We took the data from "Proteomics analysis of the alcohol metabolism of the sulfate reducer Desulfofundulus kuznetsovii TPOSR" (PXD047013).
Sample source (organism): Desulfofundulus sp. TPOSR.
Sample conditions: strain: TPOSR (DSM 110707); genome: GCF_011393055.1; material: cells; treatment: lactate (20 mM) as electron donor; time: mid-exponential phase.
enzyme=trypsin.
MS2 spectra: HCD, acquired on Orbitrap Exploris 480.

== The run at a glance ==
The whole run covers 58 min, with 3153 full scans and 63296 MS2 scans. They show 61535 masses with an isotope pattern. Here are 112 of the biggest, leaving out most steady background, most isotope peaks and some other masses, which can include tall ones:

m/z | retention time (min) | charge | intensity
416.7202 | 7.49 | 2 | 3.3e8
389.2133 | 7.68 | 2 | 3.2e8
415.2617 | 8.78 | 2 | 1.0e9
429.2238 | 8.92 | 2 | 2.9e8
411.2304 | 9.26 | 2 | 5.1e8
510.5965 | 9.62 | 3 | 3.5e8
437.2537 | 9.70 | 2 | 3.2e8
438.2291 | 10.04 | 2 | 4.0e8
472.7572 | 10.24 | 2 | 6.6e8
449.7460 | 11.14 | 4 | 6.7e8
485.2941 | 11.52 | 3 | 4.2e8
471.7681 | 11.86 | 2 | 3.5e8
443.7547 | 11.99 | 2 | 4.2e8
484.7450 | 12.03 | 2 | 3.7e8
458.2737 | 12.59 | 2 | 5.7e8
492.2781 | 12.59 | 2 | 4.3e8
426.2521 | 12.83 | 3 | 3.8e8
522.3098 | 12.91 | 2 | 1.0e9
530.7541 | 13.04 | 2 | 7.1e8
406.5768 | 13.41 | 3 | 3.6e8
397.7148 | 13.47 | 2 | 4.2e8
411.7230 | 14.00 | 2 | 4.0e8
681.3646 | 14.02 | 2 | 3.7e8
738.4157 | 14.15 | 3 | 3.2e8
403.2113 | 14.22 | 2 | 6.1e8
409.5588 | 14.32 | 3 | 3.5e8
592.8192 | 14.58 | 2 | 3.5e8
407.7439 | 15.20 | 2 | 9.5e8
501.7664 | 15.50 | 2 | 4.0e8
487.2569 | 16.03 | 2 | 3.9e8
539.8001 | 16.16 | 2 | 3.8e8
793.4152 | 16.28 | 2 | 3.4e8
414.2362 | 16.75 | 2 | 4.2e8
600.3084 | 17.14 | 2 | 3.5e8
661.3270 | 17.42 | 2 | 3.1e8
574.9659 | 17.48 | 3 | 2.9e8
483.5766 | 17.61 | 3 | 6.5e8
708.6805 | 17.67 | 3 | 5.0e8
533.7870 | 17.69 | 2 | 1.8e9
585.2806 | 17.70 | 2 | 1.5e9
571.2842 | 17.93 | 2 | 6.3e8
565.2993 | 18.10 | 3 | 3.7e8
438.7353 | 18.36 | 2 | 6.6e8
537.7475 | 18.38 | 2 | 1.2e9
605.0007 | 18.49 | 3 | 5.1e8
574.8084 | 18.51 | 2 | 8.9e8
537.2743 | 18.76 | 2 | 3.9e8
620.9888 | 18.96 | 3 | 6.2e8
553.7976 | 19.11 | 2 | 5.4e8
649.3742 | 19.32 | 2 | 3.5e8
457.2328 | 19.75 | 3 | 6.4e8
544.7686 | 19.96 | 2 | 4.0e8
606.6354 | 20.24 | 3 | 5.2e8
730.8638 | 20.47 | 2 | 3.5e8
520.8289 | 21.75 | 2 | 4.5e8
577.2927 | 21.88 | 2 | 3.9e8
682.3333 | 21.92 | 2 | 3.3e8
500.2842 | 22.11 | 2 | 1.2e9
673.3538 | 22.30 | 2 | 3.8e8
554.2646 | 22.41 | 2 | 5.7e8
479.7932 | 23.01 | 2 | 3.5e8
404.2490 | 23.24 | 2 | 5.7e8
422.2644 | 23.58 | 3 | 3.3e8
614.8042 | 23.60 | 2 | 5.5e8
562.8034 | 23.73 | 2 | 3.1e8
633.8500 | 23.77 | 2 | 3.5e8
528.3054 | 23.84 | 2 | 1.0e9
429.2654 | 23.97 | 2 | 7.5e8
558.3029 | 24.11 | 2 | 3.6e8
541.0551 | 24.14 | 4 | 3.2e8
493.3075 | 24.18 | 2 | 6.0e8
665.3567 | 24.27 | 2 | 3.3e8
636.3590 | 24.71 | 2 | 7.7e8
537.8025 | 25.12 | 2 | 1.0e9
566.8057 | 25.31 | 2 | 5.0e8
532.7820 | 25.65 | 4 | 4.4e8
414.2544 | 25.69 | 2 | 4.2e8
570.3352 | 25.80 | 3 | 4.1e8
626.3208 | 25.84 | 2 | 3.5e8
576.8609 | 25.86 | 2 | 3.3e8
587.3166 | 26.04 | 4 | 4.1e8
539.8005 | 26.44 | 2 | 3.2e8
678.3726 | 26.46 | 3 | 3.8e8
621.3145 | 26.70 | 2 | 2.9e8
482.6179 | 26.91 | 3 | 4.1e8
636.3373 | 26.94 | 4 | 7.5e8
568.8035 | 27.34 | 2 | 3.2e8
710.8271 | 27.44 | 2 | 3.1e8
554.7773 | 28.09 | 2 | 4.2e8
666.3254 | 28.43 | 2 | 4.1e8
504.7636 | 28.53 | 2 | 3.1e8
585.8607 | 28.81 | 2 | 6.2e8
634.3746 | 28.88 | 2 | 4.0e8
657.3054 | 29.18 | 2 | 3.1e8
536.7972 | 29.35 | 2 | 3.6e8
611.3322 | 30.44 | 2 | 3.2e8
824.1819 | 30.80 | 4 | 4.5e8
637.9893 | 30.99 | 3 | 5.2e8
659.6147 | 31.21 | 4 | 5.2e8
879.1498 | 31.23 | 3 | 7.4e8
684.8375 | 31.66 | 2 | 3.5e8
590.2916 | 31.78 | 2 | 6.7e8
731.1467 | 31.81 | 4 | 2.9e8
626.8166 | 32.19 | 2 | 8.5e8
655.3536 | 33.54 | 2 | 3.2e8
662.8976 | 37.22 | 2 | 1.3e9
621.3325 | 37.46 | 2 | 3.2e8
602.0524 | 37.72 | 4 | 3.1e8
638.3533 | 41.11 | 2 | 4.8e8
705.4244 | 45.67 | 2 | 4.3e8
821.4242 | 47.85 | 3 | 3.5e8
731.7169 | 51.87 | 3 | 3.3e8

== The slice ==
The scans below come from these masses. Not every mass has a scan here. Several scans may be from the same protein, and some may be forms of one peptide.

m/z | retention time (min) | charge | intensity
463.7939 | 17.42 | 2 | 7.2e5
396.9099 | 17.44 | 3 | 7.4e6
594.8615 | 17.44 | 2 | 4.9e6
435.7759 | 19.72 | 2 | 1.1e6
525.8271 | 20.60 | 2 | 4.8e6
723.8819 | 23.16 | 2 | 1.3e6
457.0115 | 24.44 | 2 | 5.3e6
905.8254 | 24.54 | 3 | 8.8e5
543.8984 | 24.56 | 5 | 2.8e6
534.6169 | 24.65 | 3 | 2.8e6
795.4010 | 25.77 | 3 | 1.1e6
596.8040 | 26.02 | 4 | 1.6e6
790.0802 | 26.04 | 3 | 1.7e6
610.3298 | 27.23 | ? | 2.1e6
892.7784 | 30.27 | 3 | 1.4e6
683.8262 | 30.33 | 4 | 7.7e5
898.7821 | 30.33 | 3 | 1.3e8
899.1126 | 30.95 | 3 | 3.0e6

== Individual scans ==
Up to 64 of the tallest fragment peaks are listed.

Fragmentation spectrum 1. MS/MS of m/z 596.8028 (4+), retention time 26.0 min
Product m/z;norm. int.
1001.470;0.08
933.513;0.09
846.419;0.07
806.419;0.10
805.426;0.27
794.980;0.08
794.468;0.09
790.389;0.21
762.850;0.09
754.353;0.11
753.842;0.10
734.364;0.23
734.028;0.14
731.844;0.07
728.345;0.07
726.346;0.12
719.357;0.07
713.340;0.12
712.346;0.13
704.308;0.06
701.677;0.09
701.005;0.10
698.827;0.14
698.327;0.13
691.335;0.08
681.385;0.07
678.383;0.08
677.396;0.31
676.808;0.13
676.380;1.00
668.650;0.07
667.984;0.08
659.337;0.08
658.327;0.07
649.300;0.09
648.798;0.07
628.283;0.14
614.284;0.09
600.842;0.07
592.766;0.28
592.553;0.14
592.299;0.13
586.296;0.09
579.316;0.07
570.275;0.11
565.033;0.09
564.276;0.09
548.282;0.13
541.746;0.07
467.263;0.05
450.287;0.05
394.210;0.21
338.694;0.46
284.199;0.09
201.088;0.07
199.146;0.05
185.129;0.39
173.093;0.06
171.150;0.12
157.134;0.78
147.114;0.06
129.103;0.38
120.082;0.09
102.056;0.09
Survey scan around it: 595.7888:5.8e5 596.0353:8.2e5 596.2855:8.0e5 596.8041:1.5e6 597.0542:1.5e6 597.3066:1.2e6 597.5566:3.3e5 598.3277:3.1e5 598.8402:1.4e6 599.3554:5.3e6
Peak labels: 147.114 [y1] | 450.287 [y3] | 676.380 [y5] | 338.694 [y5^2] | 805.426 [y6] | 933.513 [y7] | 467.263 [y7^2] | 600.842 [y10^2] | 1001.470 [y17^2] | 667.984 [y17^3] | 701.005 [y18^3] | 734.028 [y19^3] | 185.129 [b2] | 284.199 [b3] | 790.389 [b15^2] | 129.103 [y1-18] | 394.210 [y6-18^2] | 157.134 [a2] | 592.299 [parent-18^4] | 592.553 [parent-17^4] | 171.150 [internal VV-28] | 199.146 [internal VV] | 102.056 [E immonium] | 120.082 [F immonium] | 734.364 [y19^3 13C]
Peptide: AIVVDSPTTFDAPVKEPERFK plus a calcium ion in place of two protons (+37.947 Da), site not determined, probability 90%

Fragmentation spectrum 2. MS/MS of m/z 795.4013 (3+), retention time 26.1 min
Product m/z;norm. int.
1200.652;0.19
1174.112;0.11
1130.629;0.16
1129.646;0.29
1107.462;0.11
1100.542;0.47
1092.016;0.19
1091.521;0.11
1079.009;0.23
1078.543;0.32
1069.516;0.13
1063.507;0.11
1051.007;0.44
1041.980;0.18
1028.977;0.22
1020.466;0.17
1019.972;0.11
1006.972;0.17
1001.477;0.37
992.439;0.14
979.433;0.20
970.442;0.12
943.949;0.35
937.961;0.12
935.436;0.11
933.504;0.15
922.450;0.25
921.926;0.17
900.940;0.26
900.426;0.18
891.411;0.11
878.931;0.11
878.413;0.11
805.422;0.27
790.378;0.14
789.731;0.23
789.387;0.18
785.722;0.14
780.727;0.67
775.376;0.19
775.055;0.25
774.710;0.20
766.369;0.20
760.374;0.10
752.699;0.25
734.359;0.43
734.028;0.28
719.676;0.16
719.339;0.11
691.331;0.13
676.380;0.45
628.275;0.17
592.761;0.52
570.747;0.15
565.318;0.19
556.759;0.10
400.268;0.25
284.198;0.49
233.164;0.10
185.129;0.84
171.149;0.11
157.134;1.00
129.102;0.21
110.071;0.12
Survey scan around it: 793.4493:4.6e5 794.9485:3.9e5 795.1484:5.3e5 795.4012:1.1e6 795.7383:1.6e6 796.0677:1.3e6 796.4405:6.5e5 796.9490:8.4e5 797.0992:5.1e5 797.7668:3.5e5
The same neutral mass as scan 1, at another charge and at about the same time. The peaks in common include that scan's b2, b3, b15^2, y5, y6, y7, y17^2 and y19^3.
Peak labels: 676.380 [y5] | 805.422 [y6] | 933.504 [y7] | 1129.646 [y9] | 565.318 [y9^2] | 1200.652 [y10] | 900.426 [y15^2] | 943.949 [y16^2] | 1001.477 [y17^2] | 1051.007 [y18^2] | 1100.542 [y19^2] | 734.028 [y19^3] | 185.129 [b2] | 284.198 [b3] | 790.378 [b15^2] | 129.102 [y1-18] | 935.436 [y16-17^2] | 1041.980 [y18-18^2] | 1091.521 [y19-18^2] | 1092.016 [y19-17^2] | 157.134 [a2] | 789.387 [parent-18^3] | 789.731 [parent-17^3] | 734.359 [y19^3 13C]
Peptide: AIVVDSPTTFDAPVKEPERFK with a calcium ion in place of two protons (+37.947 Da) (unlocalised), probability 90%

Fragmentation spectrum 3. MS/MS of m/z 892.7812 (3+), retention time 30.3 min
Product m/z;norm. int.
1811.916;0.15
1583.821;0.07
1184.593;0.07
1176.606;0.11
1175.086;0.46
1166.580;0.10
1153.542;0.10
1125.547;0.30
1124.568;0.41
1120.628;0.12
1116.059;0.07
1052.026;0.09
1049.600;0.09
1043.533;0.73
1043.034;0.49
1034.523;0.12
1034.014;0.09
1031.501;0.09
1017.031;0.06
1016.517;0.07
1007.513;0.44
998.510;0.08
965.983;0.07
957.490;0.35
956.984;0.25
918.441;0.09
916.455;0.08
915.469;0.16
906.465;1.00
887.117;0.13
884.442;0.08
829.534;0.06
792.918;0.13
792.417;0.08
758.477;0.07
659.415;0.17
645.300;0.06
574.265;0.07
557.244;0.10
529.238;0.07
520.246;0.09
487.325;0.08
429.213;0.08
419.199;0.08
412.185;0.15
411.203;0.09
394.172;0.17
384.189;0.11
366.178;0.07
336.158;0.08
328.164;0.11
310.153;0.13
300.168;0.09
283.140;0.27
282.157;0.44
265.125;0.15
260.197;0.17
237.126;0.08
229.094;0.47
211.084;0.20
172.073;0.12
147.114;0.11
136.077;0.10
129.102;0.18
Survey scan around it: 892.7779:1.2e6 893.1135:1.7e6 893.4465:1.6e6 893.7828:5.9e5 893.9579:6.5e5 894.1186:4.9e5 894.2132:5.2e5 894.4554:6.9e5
Peak labels: no ion series assigned
Peptide: no confident match

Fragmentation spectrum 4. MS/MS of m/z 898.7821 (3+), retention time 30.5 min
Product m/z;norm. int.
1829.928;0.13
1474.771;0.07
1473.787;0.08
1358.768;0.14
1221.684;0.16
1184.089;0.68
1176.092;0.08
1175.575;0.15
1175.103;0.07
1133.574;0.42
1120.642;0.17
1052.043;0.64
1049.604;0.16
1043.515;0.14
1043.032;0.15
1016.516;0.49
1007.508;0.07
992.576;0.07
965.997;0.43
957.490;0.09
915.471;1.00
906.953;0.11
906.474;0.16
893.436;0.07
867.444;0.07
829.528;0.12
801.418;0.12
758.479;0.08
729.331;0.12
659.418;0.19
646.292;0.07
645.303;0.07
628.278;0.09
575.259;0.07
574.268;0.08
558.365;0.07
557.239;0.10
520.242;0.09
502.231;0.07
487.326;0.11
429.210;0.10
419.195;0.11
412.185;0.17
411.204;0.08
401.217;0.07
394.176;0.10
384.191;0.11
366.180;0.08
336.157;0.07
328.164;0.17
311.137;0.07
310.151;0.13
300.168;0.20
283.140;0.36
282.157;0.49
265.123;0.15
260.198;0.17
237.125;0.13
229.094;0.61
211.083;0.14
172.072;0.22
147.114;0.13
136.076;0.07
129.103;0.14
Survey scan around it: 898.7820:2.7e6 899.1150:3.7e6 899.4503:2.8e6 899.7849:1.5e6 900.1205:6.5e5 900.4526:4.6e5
Peak labels: 147.114 [y1] | 260.198 [y2] | 487.326 [y4] | 558.365 [y5] | 659.418 [y6] | 758.479 [y7] | 829.528 [y8] | 992.576 [y9] | 1049.604 [y10] | 1120.642 [y11] | 1221.684 [y12] | 1358.768 [y13] | 1473.787 [y14] | 801.418 [y16^2] | 1829.928 [y18] | 915.471 [y18^2] | 965.997 [y19^2] | 1016.516 [y20^2] | 1052.043 [y21^2] | 1133.574 [y22^2] | 1184.089 [y23^2] | 172.072 [b2] | 229.094 [b3] | 328.164 [b4] | 429.210 [b5] | 129.103 [y1-18] | 906.474 [y18-18^2] | 906.953 [y18-17^2] | 957.490 [y19-17^2] | 1007.508 [y20-18^2] | 1043.032 [y21-18^2] | 1043.515 [y21-17^2] | 1175.103 [y23-18^2] | 1175.575 [y23-17^2] | 211.083 [b3-18] | 310.151 [b4-18] | 311.137 [b4-17] | 411.204 [b5-18] | 412.185 [b5-17] | 574.268 [b6-18] | 645.303 [b7-18] | 646.292 [b7-17] | 300.168 [a4] | 401.217 [a5] | 336.157 [internal TYA] | 136.076 [Y immonium]
Peptide: GNGVTYATTPMGADHTAGYAVTANILK, probability 99%

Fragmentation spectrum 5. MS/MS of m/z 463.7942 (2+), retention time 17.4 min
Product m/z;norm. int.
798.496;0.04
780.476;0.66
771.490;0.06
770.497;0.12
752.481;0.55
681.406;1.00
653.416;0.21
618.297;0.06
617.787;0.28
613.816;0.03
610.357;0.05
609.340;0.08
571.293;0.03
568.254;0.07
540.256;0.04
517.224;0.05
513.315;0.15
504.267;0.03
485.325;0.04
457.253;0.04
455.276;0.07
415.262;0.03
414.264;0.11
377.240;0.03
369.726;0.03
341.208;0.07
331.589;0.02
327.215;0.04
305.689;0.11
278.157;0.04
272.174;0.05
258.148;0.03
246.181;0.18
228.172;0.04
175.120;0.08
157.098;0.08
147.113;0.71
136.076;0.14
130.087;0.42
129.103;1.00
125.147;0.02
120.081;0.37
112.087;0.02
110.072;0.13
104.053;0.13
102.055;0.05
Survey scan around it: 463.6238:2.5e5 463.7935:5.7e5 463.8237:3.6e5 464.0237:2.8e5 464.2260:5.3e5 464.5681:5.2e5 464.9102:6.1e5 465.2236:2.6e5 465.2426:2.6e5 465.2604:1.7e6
Peak labels: 147.113 [y1] | 246.181 [y2] | 770.497 [y7] | 157.098 [b2] | 258.148 [b3] | 513.315 [b5] | 305.689 [b6^2] | 681.406 [b7] | 341.208 [b7^2] | 780.476 [b8] | 130.087 [y1-17] | 228.172 [y2-18] | 752.481 [y7-18] | 377.240 [y7-17^2] | 129.103 [a2] | 485.325 [a5] | 653.416 [a7] | 455.276 [parent-17^2] | 112.087 [R-17 immonium]
Peptide: GVTRVPAVK, probability 99%

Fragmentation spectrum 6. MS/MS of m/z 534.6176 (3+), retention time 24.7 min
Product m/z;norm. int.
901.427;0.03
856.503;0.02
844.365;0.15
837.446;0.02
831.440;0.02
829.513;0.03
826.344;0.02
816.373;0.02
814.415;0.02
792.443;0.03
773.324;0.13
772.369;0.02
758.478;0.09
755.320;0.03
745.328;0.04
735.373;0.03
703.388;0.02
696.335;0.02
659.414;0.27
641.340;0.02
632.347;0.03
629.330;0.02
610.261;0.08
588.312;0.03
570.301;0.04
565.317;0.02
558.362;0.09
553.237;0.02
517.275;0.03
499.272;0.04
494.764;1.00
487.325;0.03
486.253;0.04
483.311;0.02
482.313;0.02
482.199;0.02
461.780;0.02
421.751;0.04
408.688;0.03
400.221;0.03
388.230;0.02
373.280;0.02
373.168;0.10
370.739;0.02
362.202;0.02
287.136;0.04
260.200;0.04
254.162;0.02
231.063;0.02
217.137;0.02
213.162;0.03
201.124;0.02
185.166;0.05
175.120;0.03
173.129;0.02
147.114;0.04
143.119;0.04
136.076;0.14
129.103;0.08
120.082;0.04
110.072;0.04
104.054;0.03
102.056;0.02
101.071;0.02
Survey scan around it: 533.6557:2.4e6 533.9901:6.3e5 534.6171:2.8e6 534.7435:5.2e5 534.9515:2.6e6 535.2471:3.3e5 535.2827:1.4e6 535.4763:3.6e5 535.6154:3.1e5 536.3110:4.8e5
Compared with scan 4, this peptide measures about 1092.49 Da lighter. Recurring here: scan 4's y1, y2, y4, y5, y6, y7 and y8.
Peak labels: 147.114 [y1] | 260.200 [y2] | 373.280 [y3] | 487.325 [y4] | 558.362 [y5] | 659.414 [y6] | 758.478 [y7] | 829.513 [y8] | 482.199 [b5] | 553.237 [b6] | 610.261 [b7] | 773.324 [b8] | 844.365 [b9] | 129.103 [y1-18] | 370.739 [y7-18^2] | 755.320 [b8-18] | 826.344 [b9-18] | 101.071 [a2] | 745.328 [a8] | 287.136 [internal TAN] | 400.221 [internal TANI] | 110.072 [H immonium] | 136.076 [Y immonium]
Peptide: GADHTAGYAVTANILK, probability 99%

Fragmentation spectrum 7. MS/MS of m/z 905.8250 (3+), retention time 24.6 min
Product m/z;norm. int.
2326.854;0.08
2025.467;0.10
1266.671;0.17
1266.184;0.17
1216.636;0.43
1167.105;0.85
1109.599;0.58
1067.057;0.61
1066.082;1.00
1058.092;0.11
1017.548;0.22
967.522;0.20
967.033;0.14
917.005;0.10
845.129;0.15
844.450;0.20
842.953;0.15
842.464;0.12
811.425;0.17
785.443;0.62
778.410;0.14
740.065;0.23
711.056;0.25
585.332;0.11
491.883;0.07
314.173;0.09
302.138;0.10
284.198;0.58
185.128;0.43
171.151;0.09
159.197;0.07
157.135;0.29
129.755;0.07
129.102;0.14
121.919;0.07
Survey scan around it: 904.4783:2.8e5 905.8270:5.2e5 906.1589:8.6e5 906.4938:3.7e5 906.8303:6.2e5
Relative to scan 1, this peptide measures about 331.27 Da heavier. Shared peaks include scan 1's b2 and b3. Shifted by that mass, divided by the ion's charge: that scan's y17^2 to 1167.105 (y21^2 here), y18^3 to 811.425 (y22^3 here), y19^3 to 844.450 (y23^3 here).
Peak labels: 785.443 [y14^2] | 842.953 [y15^2] | 967.033 [y17^2] | 1017.548 [y18^2] | 1066.082 [y19^2] | 1109.599 [y20^2] | 1167.105 [y21^2] | 1216.636 [y22^2] | 811.425 [y22^3] | 1266.184 [y23^2] | 844.450 [y23^3] | 185.128 [b2] | 284.198 [b3] | 585.332 [b6] | 157.135 [a2] | 302.138 [internal VDS] | 314.173 [internal VVD]
Peptide: AIVVDSPTTFDAPVKEPERFKAAAR, probability 90%

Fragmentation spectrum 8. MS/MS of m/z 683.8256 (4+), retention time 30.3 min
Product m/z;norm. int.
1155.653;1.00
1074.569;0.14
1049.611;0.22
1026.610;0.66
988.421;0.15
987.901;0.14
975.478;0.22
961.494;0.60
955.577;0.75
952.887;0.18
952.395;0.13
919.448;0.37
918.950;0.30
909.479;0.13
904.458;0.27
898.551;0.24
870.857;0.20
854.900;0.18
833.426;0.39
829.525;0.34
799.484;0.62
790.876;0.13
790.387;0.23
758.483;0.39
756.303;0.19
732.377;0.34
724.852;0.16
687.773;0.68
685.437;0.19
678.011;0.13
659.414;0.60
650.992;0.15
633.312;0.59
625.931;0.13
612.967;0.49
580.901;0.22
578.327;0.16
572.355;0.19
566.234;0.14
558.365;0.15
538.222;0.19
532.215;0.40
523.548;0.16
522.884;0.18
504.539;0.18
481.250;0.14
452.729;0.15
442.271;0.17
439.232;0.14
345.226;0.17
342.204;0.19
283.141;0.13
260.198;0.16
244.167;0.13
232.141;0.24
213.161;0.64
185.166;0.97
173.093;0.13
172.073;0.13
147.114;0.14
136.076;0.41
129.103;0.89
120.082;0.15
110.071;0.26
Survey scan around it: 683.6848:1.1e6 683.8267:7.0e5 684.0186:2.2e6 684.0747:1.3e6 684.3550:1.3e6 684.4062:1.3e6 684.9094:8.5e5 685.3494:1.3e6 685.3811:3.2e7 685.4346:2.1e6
Peak labels: 147.114 [y1] | 260.198 [y2] | 244.167 [y4^2] | 558.365 [y5] | 659.414 [y6] | 758.483 [y7] | 829.525 [y8] | 1049.611 [y10] | 172.073 [b2] | 756.303 [b15^2] | 870.857 [b18^2] | 952.395 [b19^2] | 987.901 [b20^2] | 129.103 [y1-18] | 110.071 [H immonium] | 136.076 [Y immonium]
Peptide: GNGVTYATTPMGADHTAGYAVTANILK plus a calcium ion in place of two protons (+37.947 Da), site not determined, probability 40%; anything else, probability 60%

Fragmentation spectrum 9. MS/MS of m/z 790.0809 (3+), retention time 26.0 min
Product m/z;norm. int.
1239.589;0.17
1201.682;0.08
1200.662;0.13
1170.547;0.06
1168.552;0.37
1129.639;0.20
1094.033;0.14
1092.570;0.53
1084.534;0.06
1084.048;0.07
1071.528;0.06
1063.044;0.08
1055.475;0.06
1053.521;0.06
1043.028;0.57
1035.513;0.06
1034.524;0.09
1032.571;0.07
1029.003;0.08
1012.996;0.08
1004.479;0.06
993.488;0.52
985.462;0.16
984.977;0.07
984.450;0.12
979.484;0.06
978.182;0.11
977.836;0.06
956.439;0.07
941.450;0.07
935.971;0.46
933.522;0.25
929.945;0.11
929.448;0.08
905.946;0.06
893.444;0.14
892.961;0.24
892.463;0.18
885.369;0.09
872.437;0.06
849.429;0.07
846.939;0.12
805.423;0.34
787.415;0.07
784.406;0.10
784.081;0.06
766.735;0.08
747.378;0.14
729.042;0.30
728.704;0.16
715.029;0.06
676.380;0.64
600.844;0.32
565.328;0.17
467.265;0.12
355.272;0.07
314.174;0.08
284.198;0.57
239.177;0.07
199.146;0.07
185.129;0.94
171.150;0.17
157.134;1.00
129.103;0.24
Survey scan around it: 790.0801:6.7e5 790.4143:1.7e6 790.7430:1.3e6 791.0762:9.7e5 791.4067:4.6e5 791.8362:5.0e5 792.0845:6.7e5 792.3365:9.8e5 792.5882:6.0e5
Peak labels: no ion series assigned
Peptide: unassigned

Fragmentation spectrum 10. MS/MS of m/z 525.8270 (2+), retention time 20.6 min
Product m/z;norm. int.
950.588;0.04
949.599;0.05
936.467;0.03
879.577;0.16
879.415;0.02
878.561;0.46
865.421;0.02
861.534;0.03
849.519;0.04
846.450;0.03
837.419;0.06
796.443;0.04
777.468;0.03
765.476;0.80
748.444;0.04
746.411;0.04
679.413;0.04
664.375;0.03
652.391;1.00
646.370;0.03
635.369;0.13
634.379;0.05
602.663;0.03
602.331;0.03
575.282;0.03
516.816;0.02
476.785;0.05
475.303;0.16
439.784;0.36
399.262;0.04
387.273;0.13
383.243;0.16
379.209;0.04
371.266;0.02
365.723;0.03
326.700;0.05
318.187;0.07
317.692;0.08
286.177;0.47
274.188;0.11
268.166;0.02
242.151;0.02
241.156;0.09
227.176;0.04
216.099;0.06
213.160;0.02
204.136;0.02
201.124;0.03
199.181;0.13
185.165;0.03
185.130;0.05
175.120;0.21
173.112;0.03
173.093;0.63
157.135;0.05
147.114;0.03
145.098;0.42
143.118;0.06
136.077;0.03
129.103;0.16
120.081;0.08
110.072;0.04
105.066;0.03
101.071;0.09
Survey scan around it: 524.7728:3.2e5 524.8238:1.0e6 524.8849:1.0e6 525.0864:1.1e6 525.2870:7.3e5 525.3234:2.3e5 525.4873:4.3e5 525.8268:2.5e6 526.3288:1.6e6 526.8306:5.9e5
Peak labels: 175.120 [y1] | 274.188 [y2] | 387.273 [y3] | 652.391 [y5] | 326.700 [y5^2] | 765.476 [y6] | 383.243 [y6^2] | 878.561 [y7] | 439.784 [y7^2] | 949.599 [y8] | 475.303 [y8^2] | 173.093 [b2] | 286.177 [b3] | 399.262 [b4] | 664.375 [b6] | 777.468 [b7] | 635.369 [y5-17] | 318.187 [y5-17^2] | 748.444 [y6-17] | 861.534 [y7-17] | 268.166 [b3-18] | 646.370 [b6-18] | 145.098 [a2] | 371.266 [a4] | 516.816 [parent-18^2] | 157.135 [internal AL-28] | 185.130 [internal AL] | 185.165 [internal LV-28] | 199.181 [internal LI-28] | 213.160 [internal LV] | 227.176 [internal LI] | 242.151 [internal IQ] | 379.209 [internal IQH] | 101.071 [Q immonium] | 110.072 [H immonium]
Peptide: TALIQHLVR, probability 99%

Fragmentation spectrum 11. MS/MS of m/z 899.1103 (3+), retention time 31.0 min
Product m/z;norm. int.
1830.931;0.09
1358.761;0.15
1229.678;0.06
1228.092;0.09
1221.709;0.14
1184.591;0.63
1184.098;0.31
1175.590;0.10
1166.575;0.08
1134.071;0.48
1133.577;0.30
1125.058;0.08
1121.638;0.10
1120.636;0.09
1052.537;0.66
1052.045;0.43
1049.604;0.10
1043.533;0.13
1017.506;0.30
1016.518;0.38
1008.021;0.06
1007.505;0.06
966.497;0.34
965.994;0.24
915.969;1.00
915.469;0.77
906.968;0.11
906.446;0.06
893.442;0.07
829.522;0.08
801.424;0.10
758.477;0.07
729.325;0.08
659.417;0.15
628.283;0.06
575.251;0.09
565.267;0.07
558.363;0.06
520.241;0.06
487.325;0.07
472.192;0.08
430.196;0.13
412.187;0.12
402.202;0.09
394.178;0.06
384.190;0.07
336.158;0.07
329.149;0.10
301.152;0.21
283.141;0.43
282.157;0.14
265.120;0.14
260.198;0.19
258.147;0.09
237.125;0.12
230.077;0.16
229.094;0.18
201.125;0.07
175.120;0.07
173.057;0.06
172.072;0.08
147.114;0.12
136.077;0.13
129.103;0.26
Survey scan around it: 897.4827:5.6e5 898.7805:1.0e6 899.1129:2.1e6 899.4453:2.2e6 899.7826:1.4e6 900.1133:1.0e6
Against scan 4, the neutral mass is about 0.98 Da heavier. The peaks in common include that scan's y13, y16^2, y18^2, y19^2, y20^2, y21^2, y22^2 and y23^2. Moved by the same mass: that scan's b2 to 173.057, b3 to 230.077, b4 to 329.149, b5 to 430.196.
Peak labels: 147.114 [y1] | 260.198 [y2] | 487.325 [y4] | 558.363 [y5] | 659.417 [y6] | 758.477 [y7] | 829.522 [y8] | 1049.604 [y10] | 1120.636 [y11] | 1221.709 [y12] | 1358.761 [y13] | 801.424 [y16^2] | 915.469 [y18^2] | 965.994 [y19^2] | 1016.518 [y20^2] | 1052.045 [y21^2] | 1133.577 [y22^2] | 1184.098 [y23^2] | 173.057 [b2] | 230.077 [b3] | 329.149 [b4] | 430.196 [b5] | 129.103 [y1-18] | 906.968 [y18-17^2] | 1007.505 [y20-18^2] | 1008.021 [y20-17^2] | 1043.533 [y21-17^2] | 1125.058 [y22-17^2] | 1175.590 [y23-17^2] | 412.187 [b5-18] | 575.251 [b6-18] | 301.152 [a4] | 402.202 [a5] | 893.442 [parent-17^3] | 201.125 [internal VT] | 237.125 [internal TY-28] | 258.147 [internal GVT] | 265.120 [internal TY] | 336.158 [internal TYA] | 472.192 [internal PMGAD] | 136.077 [Y immonium] | 915.969 [y18^2 13C] | 966.497 [y19^2 13C] | 1121.638 [y11 13C] | 1134.071 [y22^2 13C] | 1184.591 [y23^2 13C]
Peptide: GN[+0.9840]GVTYATTPMGADHTAGYAVTANILK, probability 95%

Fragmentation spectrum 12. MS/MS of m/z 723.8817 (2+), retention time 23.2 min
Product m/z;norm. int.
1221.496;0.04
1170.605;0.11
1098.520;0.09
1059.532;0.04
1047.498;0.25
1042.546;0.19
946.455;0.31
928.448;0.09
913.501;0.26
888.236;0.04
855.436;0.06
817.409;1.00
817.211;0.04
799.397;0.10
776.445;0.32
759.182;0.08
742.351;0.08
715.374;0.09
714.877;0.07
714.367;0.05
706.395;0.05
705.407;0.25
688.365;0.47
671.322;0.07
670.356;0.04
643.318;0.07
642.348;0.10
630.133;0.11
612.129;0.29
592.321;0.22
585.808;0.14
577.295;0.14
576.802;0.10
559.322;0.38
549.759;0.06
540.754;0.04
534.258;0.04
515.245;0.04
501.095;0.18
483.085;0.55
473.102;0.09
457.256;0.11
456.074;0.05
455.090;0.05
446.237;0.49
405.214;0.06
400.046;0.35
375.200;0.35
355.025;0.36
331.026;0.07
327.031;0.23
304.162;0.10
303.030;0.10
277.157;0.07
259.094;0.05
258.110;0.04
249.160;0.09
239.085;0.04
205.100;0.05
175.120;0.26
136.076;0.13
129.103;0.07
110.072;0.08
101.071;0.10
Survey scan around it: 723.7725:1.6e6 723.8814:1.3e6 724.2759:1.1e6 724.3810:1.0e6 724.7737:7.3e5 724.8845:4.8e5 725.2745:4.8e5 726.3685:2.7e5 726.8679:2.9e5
Peak labels: no ion series assigned
Peptide: none found

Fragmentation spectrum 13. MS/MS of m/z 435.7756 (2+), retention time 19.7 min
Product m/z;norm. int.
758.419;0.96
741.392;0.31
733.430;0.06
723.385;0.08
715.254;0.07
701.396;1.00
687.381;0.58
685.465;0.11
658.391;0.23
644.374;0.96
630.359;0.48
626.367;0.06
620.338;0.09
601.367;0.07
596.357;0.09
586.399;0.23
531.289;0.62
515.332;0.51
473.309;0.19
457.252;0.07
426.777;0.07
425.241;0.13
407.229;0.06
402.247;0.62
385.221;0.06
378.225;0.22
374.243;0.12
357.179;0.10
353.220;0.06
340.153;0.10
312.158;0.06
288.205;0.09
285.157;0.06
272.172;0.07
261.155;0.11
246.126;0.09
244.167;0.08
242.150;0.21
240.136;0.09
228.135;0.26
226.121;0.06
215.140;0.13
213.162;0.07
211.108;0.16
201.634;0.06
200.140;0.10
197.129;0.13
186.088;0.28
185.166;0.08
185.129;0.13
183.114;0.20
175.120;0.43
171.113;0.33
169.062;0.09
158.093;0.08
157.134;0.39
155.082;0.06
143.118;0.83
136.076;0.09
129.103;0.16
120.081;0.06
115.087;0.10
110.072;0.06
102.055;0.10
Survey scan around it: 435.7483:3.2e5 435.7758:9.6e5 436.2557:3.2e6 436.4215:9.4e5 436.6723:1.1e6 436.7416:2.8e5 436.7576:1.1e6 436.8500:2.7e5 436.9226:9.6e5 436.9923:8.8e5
Peak labels: 261.155 [y2] | 374.243 [y3] | 473.309 [y4] | 586.399 [y5] | 685.465 [y6] | 186.088 [b2] | 285.157 [b3] | 129.103 [y1-18] | 169.062 [b2-17] | 158.093 [a2] | 426.777 [parent-18^2]
Peptide: ANVLVLNK, probability 90%

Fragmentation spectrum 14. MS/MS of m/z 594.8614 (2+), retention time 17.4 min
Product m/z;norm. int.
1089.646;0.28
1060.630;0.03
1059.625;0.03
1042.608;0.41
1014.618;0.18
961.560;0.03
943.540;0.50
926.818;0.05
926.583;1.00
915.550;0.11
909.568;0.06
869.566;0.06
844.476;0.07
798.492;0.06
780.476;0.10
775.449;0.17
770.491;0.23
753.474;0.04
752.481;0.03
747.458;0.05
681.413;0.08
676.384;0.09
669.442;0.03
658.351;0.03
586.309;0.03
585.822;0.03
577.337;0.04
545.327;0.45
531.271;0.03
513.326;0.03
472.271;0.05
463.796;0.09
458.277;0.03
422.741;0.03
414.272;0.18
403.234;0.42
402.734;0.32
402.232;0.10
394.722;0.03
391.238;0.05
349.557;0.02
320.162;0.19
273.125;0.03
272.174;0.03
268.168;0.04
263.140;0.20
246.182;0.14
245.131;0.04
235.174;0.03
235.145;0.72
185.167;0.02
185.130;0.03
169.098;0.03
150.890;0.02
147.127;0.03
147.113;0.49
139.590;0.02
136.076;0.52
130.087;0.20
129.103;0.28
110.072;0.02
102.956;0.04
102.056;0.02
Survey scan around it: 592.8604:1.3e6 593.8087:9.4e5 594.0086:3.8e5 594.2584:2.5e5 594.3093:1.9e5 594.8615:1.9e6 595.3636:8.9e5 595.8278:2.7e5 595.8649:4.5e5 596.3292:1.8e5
Compared with scan 5, this peptide measures about 262.13 Da heavier. The two peak together, so the shorter may have broken off the longer in the ion source. The peaks in common include scan 5's y1, y2 and y7. Moved by the same mass, divided by the ion's charge: scan 5's b5 to 775.449 (b7 here), b7 to 943.540 (b9 here), b7^2 to 472.271 (b9^2 here), b8 to 1042.608 (b10 here).
Peak labels: 147.113 [y1] | 246.182 [y2] | 414.272 [y4] | 669.442 [y6] | 770.491 [y7] | 869.566 [y8] | 926.583 [y9] | 463.796 [y9^2] | 1089.646 [y10] | 545.327 [y10^2] | 263.140 [b2] | 320.162 [b3] | 676.384 [b6] | 775.449 [b7] | 943.540 [b9] | 472.271 [b9^2] | 1042.608 [b10] | 129.103 [y1-18] | 130.087 [y1-17] | 752.481 [y7-18] | 245.131 [b2-18] | 235.145 [a2] | 747.458 [a7] | 915.550 [a9] | 1014.618 [a10] | 169.098 [internal PA] | 268.168 [internal VPA] | 136.076 [Y immonium]
Peptide: VYGVTRVPAVK, probability 99%

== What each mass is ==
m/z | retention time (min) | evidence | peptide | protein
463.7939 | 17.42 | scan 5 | GVTRVPAVK | Aldehyde:ferredoxin oxidoreductase (A0A1M6EA57)
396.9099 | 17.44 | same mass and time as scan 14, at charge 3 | VYGVTRVPAVK | Aldehyde:ferredoxin oxidoreductase (A0A1M6EA57)
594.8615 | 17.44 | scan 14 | VYGVTRVPAVK | Aldehyde:ferredoxin oxidoreductase (A0A1M6EA57)
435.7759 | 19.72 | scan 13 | ANVLVLNK | GTPase, G3E family (A0A1M6HVM2)
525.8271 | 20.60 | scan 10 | TALIQHLVR | GTPase, G3E family (A0A1M6HVM2)
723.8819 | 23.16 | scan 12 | no label | -
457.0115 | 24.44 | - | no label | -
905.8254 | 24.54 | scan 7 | AIVVDSPTTFDAPVKEPERFKAAAR | Aldehyde:ferredoxin oxidoreductase (A0A1M6EA57)
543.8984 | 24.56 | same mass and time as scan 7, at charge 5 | AIVVDSPTTFDAPVKEPERFKAAAR | Aldehyde:ferredoxin oxidoreductase (A0A1M6EA57)
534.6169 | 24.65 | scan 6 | GADHTAGYAVTANILK | Aldehyde:ferredoxin oxidoreductase (A0A1M6EA57)
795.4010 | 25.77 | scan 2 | AIVVDSPTTFDAPVKEPERFK plus a calcium ion in place of two protons (+37.947 Da), site not determined | Aldehyde:ferredoxin oxidoreductase (A0A1M6EA57)
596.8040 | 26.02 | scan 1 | AIVVDSPTTFDAPVKEPERFK + a calcium ion in place of two protons (+37.947 Da) (site open) | Aldehyde:ferredoxin oxidoreductase (A0A1M6EA57)
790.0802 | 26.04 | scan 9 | no label | -
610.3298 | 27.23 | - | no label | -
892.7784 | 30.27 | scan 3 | no label | -
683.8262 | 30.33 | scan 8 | GNGVTYATTPMGADHTAGYAVTANILK with a calcium ion in place of two protons (+37.947 Da); the site is not settled (only a guess) | Aldehyde:ferredoxin oxidoreductase (A0A1M6EA57), if the peptide is right
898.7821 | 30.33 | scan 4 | GNGVTYATTPMGADHTAGYAVTANILK | Aldehyde:ferredoxin oxidoreductase (A0A1M6EA57)
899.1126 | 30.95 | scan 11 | GN[+0.9840]GVTYATTPMGADHTAGYAVTANILK | Aldehyde:ferredoxin oxidoreductase (A0A1M6EA57)

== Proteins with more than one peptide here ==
- Scans 1, 2, 4, 5, 6, 7, 11 and 14: 6 peptides of Aldehyde:ferredoxin oxidoreductase (SAMN02745219_01163, A0A1M6EA57, Desulfofundulus thermosubterraneus). These scans cover residues 201-225, 403-413 and 427-453 of its 576 residues. Scan 8 may belong here too.
- Scans 10 and 13: 2 peptides of GTPase, G3E family (SAMN02745219_02117, A0A1M6HVM2, Desulfofundulus thermosubterraneus). These scans cover residues 15-23 and 145-152 of its 360 residues.